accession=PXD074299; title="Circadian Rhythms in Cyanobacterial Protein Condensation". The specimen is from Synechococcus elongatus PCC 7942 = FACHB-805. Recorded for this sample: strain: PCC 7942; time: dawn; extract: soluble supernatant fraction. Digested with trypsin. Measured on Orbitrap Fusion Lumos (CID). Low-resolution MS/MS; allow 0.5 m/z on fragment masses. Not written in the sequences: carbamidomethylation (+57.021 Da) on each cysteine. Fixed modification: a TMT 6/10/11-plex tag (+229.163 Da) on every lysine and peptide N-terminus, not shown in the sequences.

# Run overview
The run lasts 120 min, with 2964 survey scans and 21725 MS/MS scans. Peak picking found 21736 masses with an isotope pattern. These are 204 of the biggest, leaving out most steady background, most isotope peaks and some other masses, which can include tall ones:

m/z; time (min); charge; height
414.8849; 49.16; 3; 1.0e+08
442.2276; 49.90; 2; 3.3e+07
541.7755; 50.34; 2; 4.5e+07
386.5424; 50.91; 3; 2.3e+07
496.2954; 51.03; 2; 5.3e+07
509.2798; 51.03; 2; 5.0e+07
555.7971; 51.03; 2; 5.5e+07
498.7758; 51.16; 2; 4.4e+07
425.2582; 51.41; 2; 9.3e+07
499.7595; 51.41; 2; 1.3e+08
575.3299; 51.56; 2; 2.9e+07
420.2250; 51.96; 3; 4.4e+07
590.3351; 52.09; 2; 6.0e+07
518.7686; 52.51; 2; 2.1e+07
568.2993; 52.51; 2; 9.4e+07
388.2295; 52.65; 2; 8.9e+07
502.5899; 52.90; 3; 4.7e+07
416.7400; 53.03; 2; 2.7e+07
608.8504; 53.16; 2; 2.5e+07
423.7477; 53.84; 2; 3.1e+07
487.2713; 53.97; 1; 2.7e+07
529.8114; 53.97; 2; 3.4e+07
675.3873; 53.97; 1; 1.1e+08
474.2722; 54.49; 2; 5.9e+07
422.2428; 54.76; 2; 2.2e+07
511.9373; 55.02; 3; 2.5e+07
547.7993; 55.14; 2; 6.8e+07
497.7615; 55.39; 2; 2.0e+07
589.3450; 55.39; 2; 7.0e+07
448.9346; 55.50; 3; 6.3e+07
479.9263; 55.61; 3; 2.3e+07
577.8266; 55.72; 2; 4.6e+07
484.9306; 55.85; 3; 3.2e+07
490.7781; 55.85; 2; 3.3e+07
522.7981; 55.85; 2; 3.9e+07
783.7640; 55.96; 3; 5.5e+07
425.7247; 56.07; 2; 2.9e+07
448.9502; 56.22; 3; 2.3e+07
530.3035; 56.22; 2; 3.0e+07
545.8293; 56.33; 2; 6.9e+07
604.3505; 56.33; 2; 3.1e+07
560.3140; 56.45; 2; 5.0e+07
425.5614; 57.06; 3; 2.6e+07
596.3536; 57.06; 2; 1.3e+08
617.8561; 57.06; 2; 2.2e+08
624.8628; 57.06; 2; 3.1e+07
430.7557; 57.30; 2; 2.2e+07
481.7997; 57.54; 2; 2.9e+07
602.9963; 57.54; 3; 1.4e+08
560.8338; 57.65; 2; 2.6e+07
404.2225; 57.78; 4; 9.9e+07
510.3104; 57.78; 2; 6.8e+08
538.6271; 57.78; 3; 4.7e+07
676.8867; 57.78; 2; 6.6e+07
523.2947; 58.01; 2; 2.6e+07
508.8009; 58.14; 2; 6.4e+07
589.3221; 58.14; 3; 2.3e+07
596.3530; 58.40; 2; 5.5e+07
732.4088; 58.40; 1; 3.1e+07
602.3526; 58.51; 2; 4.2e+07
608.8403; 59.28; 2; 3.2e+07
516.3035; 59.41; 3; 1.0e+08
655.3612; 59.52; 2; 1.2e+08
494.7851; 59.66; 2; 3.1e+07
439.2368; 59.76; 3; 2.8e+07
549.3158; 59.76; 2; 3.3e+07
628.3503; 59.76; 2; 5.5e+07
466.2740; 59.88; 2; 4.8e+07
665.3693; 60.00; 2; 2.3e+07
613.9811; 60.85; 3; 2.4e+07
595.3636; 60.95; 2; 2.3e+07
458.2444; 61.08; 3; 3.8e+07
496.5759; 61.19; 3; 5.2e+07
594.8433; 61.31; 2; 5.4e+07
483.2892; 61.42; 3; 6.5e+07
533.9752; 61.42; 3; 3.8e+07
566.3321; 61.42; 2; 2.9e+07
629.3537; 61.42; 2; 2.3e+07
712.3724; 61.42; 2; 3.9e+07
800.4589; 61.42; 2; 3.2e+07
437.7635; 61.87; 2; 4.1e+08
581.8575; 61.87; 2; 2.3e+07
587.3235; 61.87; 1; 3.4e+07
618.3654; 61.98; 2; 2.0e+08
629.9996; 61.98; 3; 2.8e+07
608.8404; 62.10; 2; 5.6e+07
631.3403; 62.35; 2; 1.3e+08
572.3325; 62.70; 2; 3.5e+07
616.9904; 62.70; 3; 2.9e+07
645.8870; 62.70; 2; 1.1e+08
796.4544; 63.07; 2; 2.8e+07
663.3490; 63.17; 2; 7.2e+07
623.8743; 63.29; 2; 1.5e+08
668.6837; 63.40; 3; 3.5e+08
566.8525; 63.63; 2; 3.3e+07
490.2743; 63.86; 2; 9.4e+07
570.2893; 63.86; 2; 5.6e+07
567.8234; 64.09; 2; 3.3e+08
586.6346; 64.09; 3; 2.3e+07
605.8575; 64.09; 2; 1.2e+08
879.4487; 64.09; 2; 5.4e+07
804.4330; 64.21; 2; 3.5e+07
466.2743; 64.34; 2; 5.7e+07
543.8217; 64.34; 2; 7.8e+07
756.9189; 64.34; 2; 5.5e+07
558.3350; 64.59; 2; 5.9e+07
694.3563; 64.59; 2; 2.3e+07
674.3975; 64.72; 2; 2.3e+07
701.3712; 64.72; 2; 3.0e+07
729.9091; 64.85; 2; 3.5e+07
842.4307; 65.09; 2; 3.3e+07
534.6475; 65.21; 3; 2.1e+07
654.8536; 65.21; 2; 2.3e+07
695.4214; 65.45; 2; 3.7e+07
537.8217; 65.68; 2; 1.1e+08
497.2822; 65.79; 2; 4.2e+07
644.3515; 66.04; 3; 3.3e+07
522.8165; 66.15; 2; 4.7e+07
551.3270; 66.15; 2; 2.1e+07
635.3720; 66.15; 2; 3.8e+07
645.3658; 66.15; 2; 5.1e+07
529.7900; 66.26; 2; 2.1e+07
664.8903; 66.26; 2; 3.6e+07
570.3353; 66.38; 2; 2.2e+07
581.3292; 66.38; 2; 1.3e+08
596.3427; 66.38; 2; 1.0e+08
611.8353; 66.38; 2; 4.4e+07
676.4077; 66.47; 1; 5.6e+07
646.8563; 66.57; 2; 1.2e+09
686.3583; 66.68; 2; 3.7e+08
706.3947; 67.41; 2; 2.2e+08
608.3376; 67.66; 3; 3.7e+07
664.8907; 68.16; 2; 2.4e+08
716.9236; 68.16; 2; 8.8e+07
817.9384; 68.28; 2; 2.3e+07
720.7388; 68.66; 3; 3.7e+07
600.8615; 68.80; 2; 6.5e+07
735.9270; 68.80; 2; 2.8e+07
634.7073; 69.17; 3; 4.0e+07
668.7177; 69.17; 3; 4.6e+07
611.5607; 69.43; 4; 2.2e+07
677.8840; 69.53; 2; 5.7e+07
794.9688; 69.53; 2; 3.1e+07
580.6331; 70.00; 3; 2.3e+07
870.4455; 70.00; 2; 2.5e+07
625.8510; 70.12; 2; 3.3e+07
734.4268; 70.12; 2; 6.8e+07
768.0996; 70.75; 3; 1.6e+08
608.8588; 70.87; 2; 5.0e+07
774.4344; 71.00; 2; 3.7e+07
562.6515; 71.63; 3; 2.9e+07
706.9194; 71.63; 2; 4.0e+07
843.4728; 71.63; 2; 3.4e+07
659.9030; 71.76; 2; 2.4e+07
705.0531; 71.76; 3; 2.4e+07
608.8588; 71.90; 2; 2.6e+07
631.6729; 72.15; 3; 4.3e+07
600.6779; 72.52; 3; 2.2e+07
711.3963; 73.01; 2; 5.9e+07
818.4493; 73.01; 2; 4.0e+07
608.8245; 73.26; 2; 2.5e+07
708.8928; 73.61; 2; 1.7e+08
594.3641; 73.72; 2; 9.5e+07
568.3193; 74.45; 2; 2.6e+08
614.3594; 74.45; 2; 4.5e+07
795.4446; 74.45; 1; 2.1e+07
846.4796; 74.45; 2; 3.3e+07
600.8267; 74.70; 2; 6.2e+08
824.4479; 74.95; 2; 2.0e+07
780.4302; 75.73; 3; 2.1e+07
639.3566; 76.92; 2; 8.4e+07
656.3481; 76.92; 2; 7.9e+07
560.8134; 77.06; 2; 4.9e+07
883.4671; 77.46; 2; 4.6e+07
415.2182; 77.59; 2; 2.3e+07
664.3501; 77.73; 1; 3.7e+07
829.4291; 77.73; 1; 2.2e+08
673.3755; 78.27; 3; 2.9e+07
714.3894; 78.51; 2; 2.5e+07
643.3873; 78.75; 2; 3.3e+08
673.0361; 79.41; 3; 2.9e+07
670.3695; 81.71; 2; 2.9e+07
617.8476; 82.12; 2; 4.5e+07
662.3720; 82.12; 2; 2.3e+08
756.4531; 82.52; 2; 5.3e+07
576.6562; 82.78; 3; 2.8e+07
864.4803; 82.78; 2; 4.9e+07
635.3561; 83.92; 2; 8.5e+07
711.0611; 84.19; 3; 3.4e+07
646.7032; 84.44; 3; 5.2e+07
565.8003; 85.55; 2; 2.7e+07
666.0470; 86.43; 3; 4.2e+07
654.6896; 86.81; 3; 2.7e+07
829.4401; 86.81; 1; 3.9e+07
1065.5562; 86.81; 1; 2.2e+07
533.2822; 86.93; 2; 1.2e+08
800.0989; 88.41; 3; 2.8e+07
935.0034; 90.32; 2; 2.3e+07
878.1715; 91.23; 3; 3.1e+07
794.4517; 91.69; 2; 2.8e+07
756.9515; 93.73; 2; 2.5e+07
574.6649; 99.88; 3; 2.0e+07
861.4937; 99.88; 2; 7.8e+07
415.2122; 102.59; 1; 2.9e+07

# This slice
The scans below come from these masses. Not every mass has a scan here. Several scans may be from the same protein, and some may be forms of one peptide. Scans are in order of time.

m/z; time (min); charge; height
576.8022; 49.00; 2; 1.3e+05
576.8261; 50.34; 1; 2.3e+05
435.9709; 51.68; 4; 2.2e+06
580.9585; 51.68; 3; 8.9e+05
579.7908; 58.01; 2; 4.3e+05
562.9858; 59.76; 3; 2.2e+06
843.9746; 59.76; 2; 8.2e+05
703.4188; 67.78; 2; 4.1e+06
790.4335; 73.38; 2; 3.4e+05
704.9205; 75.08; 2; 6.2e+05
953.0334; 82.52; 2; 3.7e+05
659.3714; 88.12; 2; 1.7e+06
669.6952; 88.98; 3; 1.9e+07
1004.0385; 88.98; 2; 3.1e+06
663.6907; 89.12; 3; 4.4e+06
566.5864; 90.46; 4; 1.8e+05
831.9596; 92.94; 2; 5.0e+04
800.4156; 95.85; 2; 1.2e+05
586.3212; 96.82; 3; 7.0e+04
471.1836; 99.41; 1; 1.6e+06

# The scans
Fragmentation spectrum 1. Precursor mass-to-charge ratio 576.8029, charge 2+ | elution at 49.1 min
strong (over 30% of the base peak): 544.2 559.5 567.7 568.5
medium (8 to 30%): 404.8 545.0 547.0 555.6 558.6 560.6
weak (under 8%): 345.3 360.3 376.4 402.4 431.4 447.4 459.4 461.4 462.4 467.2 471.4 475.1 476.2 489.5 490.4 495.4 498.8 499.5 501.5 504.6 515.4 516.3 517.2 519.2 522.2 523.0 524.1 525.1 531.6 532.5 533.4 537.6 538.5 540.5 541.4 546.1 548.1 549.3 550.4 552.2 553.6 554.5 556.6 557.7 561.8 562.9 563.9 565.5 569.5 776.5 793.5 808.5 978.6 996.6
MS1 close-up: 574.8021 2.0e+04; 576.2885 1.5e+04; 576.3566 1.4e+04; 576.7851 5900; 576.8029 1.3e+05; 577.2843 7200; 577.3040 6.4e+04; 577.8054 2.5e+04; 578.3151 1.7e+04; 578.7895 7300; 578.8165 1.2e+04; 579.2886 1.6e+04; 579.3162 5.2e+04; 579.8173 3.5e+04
Best hit: DRYEANR (confidence 0.95)
Source protein: DEAD/DEAH box helicase-like (Synpcc7942_1065, Q31PC4)
Ions assigned: b(1) (345.3), y(3) (360.3), y(6)²⁺ (404.8), y(4)-H2O (471.4), b(2) (501.5), precursor-H2O²⁺ (567.7), b(4)-NH3 (776.5), b(4) (793.5), y(6) (808.5), b(6) (978.6)

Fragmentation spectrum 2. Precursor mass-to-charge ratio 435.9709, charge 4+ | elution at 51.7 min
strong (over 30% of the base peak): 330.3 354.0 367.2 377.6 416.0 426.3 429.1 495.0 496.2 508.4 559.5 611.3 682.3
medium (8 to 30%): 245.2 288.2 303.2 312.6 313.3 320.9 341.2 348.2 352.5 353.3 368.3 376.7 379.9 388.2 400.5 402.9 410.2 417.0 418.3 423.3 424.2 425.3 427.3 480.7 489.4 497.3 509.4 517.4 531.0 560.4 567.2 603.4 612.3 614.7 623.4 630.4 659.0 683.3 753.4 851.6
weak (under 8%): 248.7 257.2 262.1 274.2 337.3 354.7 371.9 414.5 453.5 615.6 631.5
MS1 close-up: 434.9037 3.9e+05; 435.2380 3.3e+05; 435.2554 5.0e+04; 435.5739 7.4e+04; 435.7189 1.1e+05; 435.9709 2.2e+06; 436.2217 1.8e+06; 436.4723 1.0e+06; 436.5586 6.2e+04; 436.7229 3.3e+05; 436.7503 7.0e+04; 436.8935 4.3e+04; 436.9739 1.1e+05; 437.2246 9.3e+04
Best hit: HEQGAVHAADAYSR (confidence 0.99)
Source protein: Acetolactate synthase (Synpcc7942_0139, Q31RZ8)
Ions assigned: y(2) (262.1), b(3)²⁺ (312.6), b(7)³⁺ (330.3), b(4)²⁺ (341.2), b(8)³⁺ (354.0), b(1) (367.2), b(5)²⁺ (376.7), y(7)²⁺ or b(9)³⁺ (377.6), y(12)³⁺ or b(10)³⁺ (416.0), y(3) (425.3), b(6)²⁺ (426.3), b(7)²⁺ (495.0), y(10)²⁺ (531.0), y(11)²⁺ (559.5), y(5) (611.3), y(5) iso1 (612.3), y(12)²⁺ or b(10)²⁺ (623.4), b(11)²⁺ (659.0), y(6) (682.3), y(6) iso1 (683.3), y(7) (753.4)

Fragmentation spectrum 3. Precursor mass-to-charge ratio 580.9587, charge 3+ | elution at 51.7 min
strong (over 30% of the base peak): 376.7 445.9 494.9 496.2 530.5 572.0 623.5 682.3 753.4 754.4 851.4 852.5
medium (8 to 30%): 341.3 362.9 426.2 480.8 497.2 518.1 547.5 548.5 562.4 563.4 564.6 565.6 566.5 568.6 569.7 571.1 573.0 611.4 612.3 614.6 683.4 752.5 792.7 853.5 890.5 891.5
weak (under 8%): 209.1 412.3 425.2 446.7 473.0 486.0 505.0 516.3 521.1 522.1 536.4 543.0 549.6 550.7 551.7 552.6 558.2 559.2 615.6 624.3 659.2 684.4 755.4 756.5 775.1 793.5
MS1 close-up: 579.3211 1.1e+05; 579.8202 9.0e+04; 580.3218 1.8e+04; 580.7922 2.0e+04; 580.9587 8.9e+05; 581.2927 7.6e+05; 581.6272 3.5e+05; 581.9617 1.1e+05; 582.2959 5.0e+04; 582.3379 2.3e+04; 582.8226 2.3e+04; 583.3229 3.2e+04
The same neutral mass as scan 2, in a different charge state and at about the same time. The peaks in common include that scan's b(5)²⁺, b(6)²⁺, b(7)²⁺, y(3), y(5), y(6), y(7) and y(11)²⁺.
Best hit: HEQGAVHAADAYSR (confidence 0.99)
Source protein: Acetolactate synthase (Synpcc7942_0139, Q31RZ8)
Ions assigned: b(4)²⁺ (341.3), b(5)²⁺ (376.7), y(3) (425.2), b(6)²⁺ (426.2), y(8)²⁺ (445.9), b(7)²⁺ (494.9), y(4) (496.2), y(4) iso1 (497.2), b(8)²⁺ (530.5), y(11)²⁺ (559.2), y(5) (611.4), y(5) iso1 (612.3), y(12)²⁺ or b(10)²⁺ (623.5), y(6) (682.3), y(6) iso1 (683.4), b(5) (752.5), y(7) (753.4), y(7) iso1 (754.4), b(6) (851.4), b(6) iso1 (852.5), y(8) (890.5), y(8) iso1 (891.5)

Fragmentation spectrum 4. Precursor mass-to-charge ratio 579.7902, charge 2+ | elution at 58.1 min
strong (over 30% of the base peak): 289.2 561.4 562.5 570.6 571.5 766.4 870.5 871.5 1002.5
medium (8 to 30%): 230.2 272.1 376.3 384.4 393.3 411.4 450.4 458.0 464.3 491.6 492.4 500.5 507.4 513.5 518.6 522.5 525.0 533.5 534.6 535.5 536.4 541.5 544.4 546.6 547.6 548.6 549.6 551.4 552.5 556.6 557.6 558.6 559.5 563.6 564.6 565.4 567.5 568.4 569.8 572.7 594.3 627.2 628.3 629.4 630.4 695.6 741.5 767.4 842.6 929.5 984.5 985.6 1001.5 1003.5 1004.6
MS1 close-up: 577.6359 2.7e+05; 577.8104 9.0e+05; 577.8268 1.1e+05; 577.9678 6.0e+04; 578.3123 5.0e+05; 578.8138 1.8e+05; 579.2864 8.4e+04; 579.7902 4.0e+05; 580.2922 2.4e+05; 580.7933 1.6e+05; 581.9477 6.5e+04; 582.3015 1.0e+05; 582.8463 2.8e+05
Best hit: YGGSFENR (confidence 0.98)
Source protein: NADH:flavin oxidoreductases Old Yellow Enzyme family-like (Synpcc7942_0473, Q31R14)
Ions assigned: y(2)-NH3 (272.1), y(2) (289.2), b(1) (393.3), b(2) (450.4), b(3) (507.4), precursor-H2O²⁺ (570.6), b(4) (594.3), b(5) (741.5), y(7) (766.4), y(7) iso1 (767.4), b(6) (870.5), b(6) iso1 (871.5), b(7) (984.5), b(7) iso1 (985.6)

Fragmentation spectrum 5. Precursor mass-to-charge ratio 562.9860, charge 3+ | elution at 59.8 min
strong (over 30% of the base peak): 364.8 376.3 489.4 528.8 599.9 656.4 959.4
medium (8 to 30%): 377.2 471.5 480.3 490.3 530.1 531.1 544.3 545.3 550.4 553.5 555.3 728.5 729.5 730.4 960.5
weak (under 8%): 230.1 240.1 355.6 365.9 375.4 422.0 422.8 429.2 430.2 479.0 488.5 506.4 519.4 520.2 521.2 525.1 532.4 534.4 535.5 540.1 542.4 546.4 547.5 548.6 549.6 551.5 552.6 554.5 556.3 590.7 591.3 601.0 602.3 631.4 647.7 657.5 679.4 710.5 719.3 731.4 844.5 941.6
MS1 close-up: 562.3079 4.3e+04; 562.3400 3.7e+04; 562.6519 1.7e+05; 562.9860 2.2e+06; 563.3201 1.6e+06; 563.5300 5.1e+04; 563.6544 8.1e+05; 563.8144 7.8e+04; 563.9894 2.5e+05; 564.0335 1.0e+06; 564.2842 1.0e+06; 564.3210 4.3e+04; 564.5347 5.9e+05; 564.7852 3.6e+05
Best hit: TAEAQNDPAALK (confidence 0.99)
Source protein: DEAD/DEAH box helicase-like (Synpcc7942_1065, Q31PC4)
Ions assigned: y(5)²⁺ (364.8), y(1) (376.3), y(1) iso1 (377.2), b(7)-H2O²⁺ or y(2)-H2O (471.5), b(7)²⁺ (480.3), y(2) (489.4), y(2) iso1 (490.3), b(8)²⁺ (528.8), y(3)-H2O (542.4), b(9)-H2O²⁺ (555.3), b(10)²⁺ (599.9), b(4) (602.3), y(4) (631.4), b(11)²⁺ (656.4), y(5)-H2O (710.5), y(5) (728.5), y(5) iso1 (729.5), b(5) (730.4), b(5) iso1 (731.4), b(6) (844.5), b(7) (959.4), b(7) iso1 (960.5)

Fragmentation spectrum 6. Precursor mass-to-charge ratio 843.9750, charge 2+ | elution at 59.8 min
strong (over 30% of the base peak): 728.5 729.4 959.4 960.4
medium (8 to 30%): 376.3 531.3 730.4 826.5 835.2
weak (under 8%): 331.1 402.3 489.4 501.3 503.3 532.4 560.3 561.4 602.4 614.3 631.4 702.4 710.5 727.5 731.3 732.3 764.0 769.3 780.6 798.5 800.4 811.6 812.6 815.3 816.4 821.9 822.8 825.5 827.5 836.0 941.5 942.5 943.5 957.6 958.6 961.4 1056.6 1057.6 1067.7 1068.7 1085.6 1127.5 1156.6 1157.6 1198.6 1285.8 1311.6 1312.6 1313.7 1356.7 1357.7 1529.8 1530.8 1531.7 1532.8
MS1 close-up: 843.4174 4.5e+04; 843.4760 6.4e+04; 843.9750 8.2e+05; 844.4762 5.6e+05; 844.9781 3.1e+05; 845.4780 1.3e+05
Same neutral mass as scan 5, in a different charge state and at about the same time. Recurring here: that scan's b(4), b(5), b(7), y(1), y(2), y(4) and y(5).
Best hit: TAEAQNDPAALK (confidence 0.99)
Source protein: DEAD/DEAH box helicase-like (Synpcc7942_1065, Q31PC4)
Ions assigned: b(1) (331.1), y(1) (376.3), b(2) (402.3), y(2) (489.4), a(3) (503.3), b(3) (531.3), b(3) iso1 (532.4), y(3) (560.3), y(3) iso1 (561.4), b(4) (602.4), y(4)-NH3 (614.3), y(4) (631.4), a(5) (702.4), y(5)-H2O (710.5), y(5) (728.5), y(5) iso1 (729.4), b(5) (730.4), b(5) iso1 (731.3), a(6) (816.4), y(6)-H2O (825.5), y(6)-NH3 or b(6)-H2O (826.5), precursor-H2O²⁺ (835.2), b(7)-H2O (941.5), y(7) (957.6), b(7) (959.4), b(7) iso1 (960.4), b(8) (1056.6), b(8) iso1 (1057.6), y(8)-H2O (1067.7), y(8) (1085.6), b(9) (1127.5), y(9) (1156.6), y(9) iso1 (1157.6), b(10) (1198.6), y(10) (1285.8), b(11) (1311.6), b(11) iso1 (1312.6), y(11) (1356.7), y(11) iso1 (1357.7)

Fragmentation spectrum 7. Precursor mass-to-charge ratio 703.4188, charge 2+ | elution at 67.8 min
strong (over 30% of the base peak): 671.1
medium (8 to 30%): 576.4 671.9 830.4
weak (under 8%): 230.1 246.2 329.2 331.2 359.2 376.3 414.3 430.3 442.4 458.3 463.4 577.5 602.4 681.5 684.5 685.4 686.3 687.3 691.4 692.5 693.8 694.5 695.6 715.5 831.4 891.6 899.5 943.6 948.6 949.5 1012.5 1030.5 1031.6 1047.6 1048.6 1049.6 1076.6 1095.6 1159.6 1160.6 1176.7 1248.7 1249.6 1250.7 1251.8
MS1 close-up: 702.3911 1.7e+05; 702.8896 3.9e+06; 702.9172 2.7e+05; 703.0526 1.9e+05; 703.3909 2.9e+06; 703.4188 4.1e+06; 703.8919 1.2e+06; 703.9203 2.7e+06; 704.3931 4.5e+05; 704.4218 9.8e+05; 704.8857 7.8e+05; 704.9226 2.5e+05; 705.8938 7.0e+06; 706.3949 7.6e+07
Best hit: EVGSIDLSK (confidence 0.99)
Source protein: DEAD/DEAH box helicase-like (Synpcc7942_1065, Q31PC4)
Ions assigned: y(1) (376.3), b(2) (458.3), y(2) (463.4), y(3) (576.4), y(3) iso1 (577.5), b(4) (602.4), y(4) (691.4), y(4) iso1 (692.5), precursor-H2O²⁺ (694.5), b(5) (715.5), b(6) (830.4), b(6) iso1 (831.4), y(7) (948.6), y(7) iso1 (949.5), y(8) (1047.6), y(8) iso1 (1048.6)

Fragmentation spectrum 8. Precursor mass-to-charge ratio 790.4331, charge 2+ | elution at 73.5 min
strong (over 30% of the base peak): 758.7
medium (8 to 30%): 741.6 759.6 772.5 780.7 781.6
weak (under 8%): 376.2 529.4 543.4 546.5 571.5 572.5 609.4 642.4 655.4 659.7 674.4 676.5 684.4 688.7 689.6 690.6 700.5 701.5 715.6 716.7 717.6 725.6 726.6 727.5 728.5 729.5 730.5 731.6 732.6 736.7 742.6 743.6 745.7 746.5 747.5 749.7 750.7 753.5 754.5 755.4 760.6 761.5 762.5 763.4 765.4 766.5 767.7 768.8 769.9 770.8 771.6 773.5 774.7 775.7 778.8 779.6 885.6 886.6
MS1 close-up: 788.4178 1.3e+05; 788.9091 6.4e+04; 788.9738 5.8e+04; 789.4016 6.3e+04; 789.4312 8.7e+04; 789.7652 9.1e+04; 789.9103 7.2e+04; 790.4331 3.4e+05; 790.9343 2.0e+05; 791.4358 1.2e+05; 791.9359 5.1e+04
Best hit: LLSM(+15.99)EIGIESSR (confidence 0.90)
Source protein: Replicative DNA helicase (Synpcc7942_1325, Q31NL4)
Ions assigned: b(3) (543.4), y(7) (761.5)

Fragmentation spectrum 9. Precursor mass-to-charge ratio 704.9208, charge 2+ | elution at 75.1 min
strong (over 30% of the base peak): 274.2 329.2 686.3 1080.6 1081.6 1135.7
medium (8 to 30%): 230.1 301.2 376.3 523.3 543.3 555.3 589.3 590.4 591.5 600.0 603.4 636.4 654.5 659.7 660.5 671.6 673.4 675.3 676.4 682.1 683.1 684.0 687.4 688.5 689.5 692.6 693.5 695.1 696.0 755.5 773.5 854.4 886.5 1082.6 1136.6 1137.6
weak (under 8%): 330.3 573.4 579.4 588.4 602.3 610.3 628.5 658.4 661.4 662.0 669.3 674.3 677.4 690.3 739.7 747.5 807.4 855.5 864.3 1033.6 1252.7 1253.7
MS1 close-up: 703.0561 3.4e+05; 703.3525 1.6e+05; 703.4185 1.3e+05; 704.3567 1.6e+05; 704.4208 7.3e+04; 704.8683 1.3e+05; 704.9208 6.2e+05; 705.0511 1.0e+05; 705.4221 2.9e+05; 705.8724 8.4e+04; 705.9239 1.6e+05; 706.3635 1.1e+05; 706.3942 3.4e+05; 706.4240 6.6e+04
Best hit: VPEVPIVGDVR (confidence 0.99)
Source protein: Acetolactate synthase (Synpcc7942_0139, Q31RZ8)
Ions assigned: y(2) (274.2), a(1) (301.2), b(1) (329.2), b(3) (555.3), b(4)-H2O (636.4), b(4) (654.5), y(6) (658.4), precursor-H2O²⁺ (696.0), y(7) (755.5), y(8) (854.4), y(8) iso1 (855.5), y(10) (1080.6), y(10) iso1 (1081.6), b(9) (1135.7), b(9) iso1 (1136.6)

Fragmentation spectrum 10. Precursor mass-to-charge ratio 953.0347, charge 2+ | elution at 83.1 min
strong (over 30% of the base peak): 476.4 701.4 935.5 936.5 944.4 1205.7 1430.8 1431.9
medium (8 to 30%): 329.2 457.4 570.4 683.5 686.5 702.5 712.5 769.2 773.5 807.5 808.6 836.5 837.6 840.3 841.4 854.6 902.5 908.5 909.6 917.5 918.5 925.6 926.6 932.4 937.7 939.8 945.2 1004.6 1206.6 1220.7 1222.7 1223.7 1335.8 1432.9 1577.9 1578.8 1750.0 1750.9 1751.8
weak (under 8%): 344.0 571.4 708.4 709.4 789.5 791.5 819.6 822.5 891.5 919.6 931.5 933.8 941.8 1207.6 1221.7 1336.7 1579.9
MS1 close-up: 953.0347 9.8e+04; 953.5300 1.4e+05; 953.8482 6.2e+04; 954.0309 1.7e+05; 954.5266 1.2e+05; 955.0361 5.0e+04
Best hit: NILLNQTGLYEELR (confidence 0.99)
Source protein: DEAD/DEAH box helicase-like (Synpcc7942_1065, Q31PC4)
Ions assigned: b(1) (344.0), b(2) (457.4), b(3) (570.4), b(4) (683.5), y(6) (822.5), b(6)-NH3 (908.5), b(6)-NH3 iso1 (909.6), b(6) (925.6), b(6) iso1 (926.6), precursor-H2O²⁺ (944.4), y(10)-NH3 (1205.7), y(10)-NH3 iso1 (1206.6), y(10) (1222.7), y(10) iso1 (1223.7), y(11) (1335.8), y(11) iso1 (1336.7)

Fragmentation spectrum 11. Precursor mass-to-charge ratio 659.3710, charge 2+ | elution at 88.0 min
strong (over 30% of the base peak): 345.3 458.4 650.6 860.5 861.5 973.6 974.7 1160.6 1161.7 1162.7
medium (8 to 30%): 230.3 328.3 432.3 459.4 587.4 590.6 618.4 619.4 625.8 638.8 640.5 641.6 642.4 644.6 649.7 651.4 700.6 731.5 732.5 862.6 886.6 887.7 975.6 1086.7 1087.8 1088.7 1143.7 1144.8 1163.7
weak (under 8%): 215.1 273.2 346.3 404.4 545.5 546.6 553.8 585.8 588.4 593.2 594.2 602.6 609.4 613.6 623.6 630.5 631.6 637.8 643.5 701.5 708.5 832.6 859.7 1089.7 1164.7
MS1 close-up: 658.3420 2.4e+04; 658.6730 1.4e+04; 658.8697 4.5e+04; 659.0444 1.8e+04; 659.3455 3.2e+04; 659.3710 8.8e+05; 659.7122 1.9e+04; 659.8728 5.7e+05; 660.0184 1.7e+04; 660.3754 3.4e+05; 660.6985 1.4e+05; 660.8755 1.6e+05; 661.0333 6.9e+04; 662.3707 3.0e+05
Best hit: DSWLEILGR (confidence 0.99)
Source protein: DEAD/DEAH box helicase-like (Synpcc7942_1065, Q31PC4)
Ions assigned: y(2)-NH3 (215.1), y(3)-NH3 (328.3), y(3) or b(1) (345.3), a(2) (404.4), b(2) (432.3), y(4) (458.4), y(4) iso1 (459.4), y(5) (587.4), b(3) (618.4), b(3) iso1 (619.4), precursor-H2O²⁺ (650.6), y(6) (700.6), y(6) iso1 (701.5), b(4) (731.5), b(4) iso1 (732.5), a(5) (832.6), b(5) (860.5), b(5) iso1 (861.5), y(7) (886.6), y(7) iso1 (887.7), y(8) (973.6), y(8) iso1 (974.7), b(7) (1086.7), b(7) iso1 (1087.8), b(8) (1143.7), b(8) iso1 (1144.8)

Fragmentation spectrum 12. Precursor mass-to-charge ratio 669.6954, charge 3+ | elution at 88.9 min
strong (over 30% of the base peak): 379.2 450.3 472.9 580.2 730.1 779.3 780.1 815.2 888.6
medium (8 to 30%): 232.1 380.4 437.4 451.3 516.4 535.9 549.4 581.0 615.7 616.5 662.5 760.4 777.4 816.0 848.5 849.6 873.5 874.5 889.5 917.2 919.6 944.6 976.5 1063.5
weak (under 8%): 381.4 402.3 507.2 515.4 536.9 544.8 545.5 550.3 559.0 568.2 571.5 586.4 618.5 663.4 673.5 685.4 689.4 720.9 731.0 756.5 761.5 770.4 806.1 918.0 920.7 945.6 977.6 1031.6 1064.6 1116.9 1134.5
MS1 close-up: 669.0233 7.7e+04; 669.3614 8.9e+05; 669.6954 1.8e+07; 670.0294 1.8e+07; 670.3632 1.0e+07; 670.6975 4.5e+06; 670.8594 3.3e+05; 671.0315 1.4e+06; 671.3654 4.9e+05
Best hit: STAEAAIASGAADLVAFGR (confidence 0.99)
Source protein: NADH:flavin oxidoreductases Old Yellow Enzyme family-like (Synpcc7942_0473, Q31R14)
Ions assigned: y(2) (232.1), y(3) (379.2), y(3) iso1 (380.4), b(7)²⁺ (437.4), y(4) (450.3), y(4) iso1 (451.3), b(8)²⁺ (472.9), b(9)²⁺ (516.4), b(10)-H2O²⁺ (535.9), b(10)²⁺ (544.8), y(5) (549.4), y(5) iso1 (550.3), b(11)-H2O²⁺ (571.5), b(11)²⁺ (580.2), b(4) (618.5), y(6) (662.5), y(6) iso1 (663.4), b(13)²⁺ (673.5), b(5) (689.4), b(14)-H2O²⁺ (720.9), b(14)²⁺ (730.1), y(7) (777.4), b(15)²⁺ (779.3), b(16)-H2O²⁺ (806.1), b(16)²⁺ (815.2), y(8) (848.5), y(8) iso1 (849.6), b(7) (873.5), b(7) iso1 (874.5), b(17)²⁺ (888.6), b(18)²⁺ (917.2), y(9) (919.6), y(9) iso1 (920.7), b(8) (944.6), b(8) iso1 (945.6), y(10) (976.5), y(10) iso1 (977.6), b(9) (1031.6), y(11) (1063.5), y(11) iso1 (1064.6), y(12) (1134.5)

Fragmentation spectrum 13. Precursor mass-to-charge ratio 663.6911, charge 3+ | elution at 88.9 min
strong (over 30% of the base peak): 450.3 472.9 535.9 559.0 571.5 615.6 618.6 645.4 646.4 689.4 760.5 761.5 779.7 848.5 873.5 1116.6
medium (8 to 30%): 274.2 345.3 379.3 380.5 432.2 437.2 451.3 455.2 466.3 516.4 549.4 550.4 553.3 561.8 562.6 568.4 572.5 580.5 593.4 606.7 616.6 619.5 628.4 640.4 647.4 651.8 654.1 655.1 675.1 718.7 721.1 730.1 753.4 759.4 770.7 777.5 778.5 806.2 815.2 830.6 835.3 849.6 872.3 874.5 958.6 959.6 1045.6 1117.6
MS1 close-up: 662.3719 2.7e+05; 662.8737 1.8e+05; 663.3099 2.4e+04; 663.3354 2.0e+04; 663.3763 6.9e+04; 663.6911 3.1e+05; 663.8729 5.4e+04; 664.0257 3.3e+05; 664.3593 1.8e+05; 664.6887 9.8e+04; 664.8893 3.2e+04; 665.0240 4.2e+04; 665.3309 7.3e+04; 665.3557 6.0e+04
Relative to scan 12, the neutral mass is about 18.01 Da lighter. Recurring here: scan 12's b(5), b(7), b(8)²⁺, y(3), y(4), y(5), y(7) and y(8). Shifted by that mass, divided by the ion's charge: scan 12's b(10)²⁺ to 535.9, b(11)²⁺ to 571.5, b(14)²⁺ to 721.1, b(15)²⁺ to 770.7, b(16)²⁺ to 806.2.
Best hit: STAEAAIAS(-18.01)GAADLVAFGR (confidence 0.75); or other (confidence 0.25)
Source protein: NADH:flavin oxidoreductases Old Yellow Enzyme family-like (Synpcc7942_0473, Q31R14), if the peptide is right
Ions assigned: y(3) (379.3), y(4) (450.3), b(8)²⁺ (472.9), b(10)²⁺ (535.9), y(5) (549.4), y(12)²⁺ (559.0), b(11)-H2O²⁺ (562.6), b(11)²⁺ (571.5), y(13)²⁺ (615.6), y(6)-NH3 (645.4), b(5) (689.4), b(14)²⁺ (721.1), y(7)-H2O (759.4), b(6) (760.5), b(6) iso1 (761.5), b(15)²⁺ (770.7), y(7) (777.5), y(7) iso1 (778.5), b(16)²⁺ (806.2), y(8) (848.5), y(8) iso1 (849.6), b(7) (873.5), b(7) iso1 (874.5), y(11) (1045.6), y(12) (1116.6), y(12) iso1 (1117.6)

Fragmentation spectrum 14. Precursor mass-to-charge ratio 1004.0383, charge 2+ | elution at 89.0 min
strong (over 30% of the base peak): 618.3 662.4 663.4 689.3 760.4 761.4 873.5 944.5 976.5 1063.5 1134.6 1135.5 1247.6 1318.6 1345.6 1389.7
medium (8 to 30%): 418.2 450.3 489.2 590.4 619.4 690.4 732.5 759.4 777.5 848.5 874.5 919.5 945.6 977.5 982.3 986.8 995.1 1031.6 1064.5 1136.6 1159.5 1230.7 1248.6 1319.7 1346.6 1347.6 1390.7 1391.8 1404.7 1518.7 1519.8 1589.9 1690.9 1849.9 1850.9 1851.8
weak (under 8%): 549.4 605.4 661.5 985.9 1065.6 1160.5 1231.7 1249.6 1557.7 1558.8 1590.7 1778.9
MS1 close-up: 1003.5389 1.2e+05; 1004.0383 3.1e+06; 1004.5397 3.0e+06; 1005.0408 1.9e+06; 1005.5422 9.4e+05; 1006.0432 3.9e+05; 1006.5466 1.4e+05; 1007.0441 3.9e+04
The same neutral mass as scan 12, in a different charge state and at about the same time. Shared peaks include scan 12's y(5), y(6), y(7), y(8), y(9), y(10), y(11) and y(12).
Best hit: STAEAAIASGAADLVAFGR (confidence 0.99)
Source protein: NADH:flavin oxidoreductases Old Yellow Enzyme family-like (Synpcc7942_0473, Q31R14)
Ions assigned: b(2) (418.2), y(4) (450.3), b(3) (489.2), y(5) (549.4), a(4) (590.4), b(4) (618.3), b(4) iso1 (619.4), a(5) (661.5), y(6) (662.4), y(6) iso1 (663.4), b(5) (689.3), b(5) iso1 (690.4), y(7)-H2O (759.4), b(6) (760.4), b(6) iso1 (761.4), y(7) (777.5), y(8) (848.5), b(7) (873.5), b(7) iso1 (874.5), y(9) (919.5), b(8) (944.5), b(8) iso1 (945.6), y(10) (976.5), y(10) iso1 (977.5), precursor-H2O²⁺ (995.1), b(9) (1031.6), y(11) (1063.5), y(11) iso1 (1064.5), y(12) (1134.6), y(12) iso1 (1135.5), b(11) (1159.5), b(11) iso1 (1160.5), b(12) (1230.7), b(12) iso1 (1231.7), y(13) (1247.6), y(13) iso1 (1248.6), y(14) (1318.6), y(14) iso1 (1319.7), b(13) (1345.6), b(13) iso1 (1346.6), y(15) (1389.7), y(15) iso1 (1390.7), y(16) (1518.7), y(16) iso1 (1519.8), b(15) (1557.7), b(15) iso1 (1558.8), y(17) (1589.9), y(17) iso1 (1590.7), y(18) (1690.9)

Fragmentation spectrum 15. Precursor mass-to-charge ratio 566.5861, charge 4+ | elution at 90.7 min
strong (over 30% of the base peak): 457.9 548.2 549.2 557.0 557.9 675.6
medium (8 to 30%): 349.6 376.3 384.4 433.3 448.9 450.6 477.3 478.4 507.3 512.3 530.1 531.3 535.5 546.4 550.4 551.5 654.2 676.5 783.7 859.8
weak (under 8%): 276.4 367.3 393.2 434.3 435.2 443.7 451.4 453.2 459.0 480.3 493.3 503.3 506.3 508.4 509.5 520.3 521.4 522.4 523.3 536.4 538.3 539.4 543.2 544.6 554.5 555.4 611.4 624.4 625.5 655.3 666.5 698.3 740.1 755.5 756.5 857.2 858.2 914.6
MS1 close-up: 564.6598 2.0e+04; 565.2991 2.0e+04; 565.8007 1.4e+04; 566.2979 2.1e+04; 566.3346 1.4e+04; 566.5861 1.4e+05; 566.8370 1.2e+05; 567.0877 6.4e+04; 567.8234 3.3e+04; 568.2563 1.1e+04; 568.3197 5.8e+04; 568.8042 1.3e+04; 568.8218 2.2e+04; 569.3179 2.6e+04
Best hit: HLAFSEPTILHELLGK (confidence 0.99)
Source protein: Uroporphyrinogen decarboxylase (hemE, P16891)
Ions assigned: b(1) (367.3), y(1) (376.3), y(2) (433.3), y(2) iso1 (434.3), b(6)²⁺ (457.9), b(2) (480.3), y(3) (546.4), b(8)-H2O²⁺ (548.2), b(3) (551.5), b(8)²⁺ (557.0), y(10)²⁺ (675.6), b(4) (698.3), y(11)²⁺ (740.1), y(12)²⁺ (783.7), y(13)²⁺ (857.2), b(13)²⁺ (859.8), b(6) (914.6)

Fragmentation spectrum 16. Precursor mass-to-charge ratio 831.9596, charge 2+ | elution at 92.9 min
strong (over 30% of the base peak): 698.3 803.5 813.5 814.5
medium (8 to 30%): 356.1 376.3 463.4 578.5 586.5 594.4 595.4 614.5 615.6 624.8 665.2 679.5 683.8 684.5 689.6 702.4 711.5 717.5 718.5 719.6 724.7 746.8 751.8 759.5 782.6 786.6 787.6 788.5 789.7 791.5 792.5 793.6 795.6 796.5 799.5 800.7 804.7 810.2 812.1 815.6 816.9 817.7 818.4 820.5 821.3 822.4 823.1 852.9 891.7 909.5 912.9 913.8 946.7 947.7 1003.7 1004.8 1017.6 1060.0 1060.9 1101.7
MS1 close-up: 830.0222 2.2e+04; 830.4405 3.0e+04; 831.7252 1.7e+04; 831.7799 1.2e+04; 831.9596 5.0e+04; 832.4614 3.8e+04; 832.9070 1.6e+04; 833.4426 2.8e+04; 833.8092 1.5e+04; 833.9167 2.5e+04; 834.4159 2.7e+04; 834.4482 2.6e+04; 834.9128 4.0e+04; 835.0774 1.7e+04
Best hit: no reliable match

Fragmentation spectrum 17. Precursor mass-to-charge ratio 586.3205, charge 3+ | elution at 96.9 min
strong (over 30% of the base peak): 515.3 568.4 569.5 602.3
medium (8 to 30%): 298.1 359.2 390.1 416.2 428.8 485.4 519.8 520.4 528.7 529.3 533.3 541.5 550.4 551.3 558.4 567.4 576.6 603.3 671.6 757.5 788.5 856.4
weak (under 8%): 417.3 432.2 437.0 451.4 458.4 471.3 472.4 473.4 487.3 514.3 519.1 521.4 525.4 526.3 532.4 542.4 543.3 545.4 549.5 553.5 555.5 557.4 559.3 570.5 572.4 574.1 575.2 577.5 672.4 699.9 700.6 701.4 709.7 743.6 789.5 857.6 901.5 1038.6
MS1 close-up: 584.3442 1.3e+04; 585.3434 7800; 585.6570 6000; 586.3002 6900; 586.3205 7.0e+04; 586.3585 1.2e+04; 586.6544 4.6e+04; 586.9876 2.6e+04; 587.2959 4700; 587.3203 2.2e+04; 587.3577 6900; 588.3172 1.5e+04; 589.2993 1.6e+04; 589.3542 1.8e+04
Best hit: EVLDAVISVWGSD(-18.01)R (confidence 0.60); or EVLDAVISVWGS(-18.01)DR (confidence 0.25); or other (confidence 0.15)
The site of the modification is ambiguous.
Source protein: NADH:flavin oxidoreductases Old Yellow Enzyme family-like (Synpcc7942_0473, Q31R14)
Ions assigned (best match): y(3) or b(1) (359.2), y(4) (416.2), y(4) iso1 (417.3), b(6)²⁺ (428.8), y(8)²⁺ (451.4), b(2) (458.4), b(7)²⁺ (485.4), b(8)-H2O²⁺ (519.8), b(3)-H2O (553.5), b(9)-H2O²⁺ (569.5), y(5) (602.3), y(5) iso1 (603.3), b(10)²⁺ (671.6), y(6) (701.4), b(5) (757.5), y(7) (788.5), y(7) iso1 (789.5), b(6) (856.4), y(8) (901.5), b(8)-H2O (1038.6)

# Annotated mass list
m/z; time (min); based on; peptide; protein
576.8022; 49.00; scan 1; DRYEANR; DEAD/DEAH box helicase-like (Q31PC4)
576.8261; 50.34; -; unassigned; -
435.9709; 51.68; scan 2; HEQGAVHAADAYSR; Acetolactate synthase (Q31RZ8)
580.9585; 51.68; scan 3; HEQGAVHAADAYSR; Acetolactate synthase (Q31RZ8)
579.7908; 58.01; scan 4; YGGSFENR; NADH:flavin oxidoreductases Old Yellow Enzyme family-like (Q31R14)
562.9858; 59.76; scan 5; TAEAQNDPAALK; DEAD/DEAH box helicase-like (Q31PC4)
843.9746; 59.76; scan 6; TAEAQNDPAALK; DEAD/DEAH box helicase-like (Q31PC4)
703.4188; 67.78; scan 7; EVGSIDLSK; DEAD/DEAH box helicase-like (Q31PC4)
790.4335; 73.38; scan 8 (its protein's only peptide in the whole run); LLSM(+15.99)EIGIESSR; Replicative DNA helicase (Q31NL4) (rests on one peptide)
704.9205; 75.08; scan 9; VPEVPIVGDVR; Acetolactate synthase (Q31RZ8)
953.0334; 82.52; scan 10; NILLNQTGLYEELR; DEAD/DEAH box helicase-like (Q31PC4)
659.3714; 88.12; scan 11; DSWLEILGR; DEAD/DEAH box helicase-like (Q31PC4)
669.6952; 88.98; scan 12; STAEAAIASGAADLVAFGR; NADH:flavin oxidoreductases Old Yellow Enzyme family-like (Q31R14)
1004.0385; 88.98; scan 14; STAEAAIASGAADLVAFGR; NADH:flavin oxidoreductases Old Yellow Enzyme family-like (Q31R14)
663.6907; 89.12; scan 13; STAEAAIAS(-18.01)GAADLVAFGR (uncertain); NADH:flavin oxidoreductases Old Yellow Enzyme family-like (Q31R14), if the peptide is right
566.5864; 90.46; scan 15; HLAFSEPTILHELLGK; hemE
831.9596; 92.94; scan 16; unassigned; -
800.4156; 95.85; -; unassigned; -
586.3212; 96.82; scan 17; EVLDAVISVWGSD(-18.01)R (site uncertain); NADH:flavin oxidoreductases Old Yellow Enzyme family-like (Q31R14)
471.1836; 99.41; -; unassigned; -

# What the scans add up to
- Scans 1, 5, 6, 7, 10 and 11: 5 peptides of DEAD/DEAH box helicase-like (Synpcc7942_1065, Q31PC4). These scans cover residues 117-123, 257-265, 813-824, 880-888 and 1022-1035 of its 1039 residues.
- Scans 2, 3 and 9: 2 peptides of Acetolactate synthase (Synpcc7942_0139, Q31RZ8). These scans cover residues 61-74 and 326-336 of its 612 residues.
- Scans 4, 12, 14 and 17: 3 peptides of NADH:flavin oxidoreductases Old Yellow Enzyme family-like (Synpcc7942_0473, Q31R14). These scans cover residues 200-207, 213-226 and 305-323 of its 368 residues. Scan 13 may belong here too.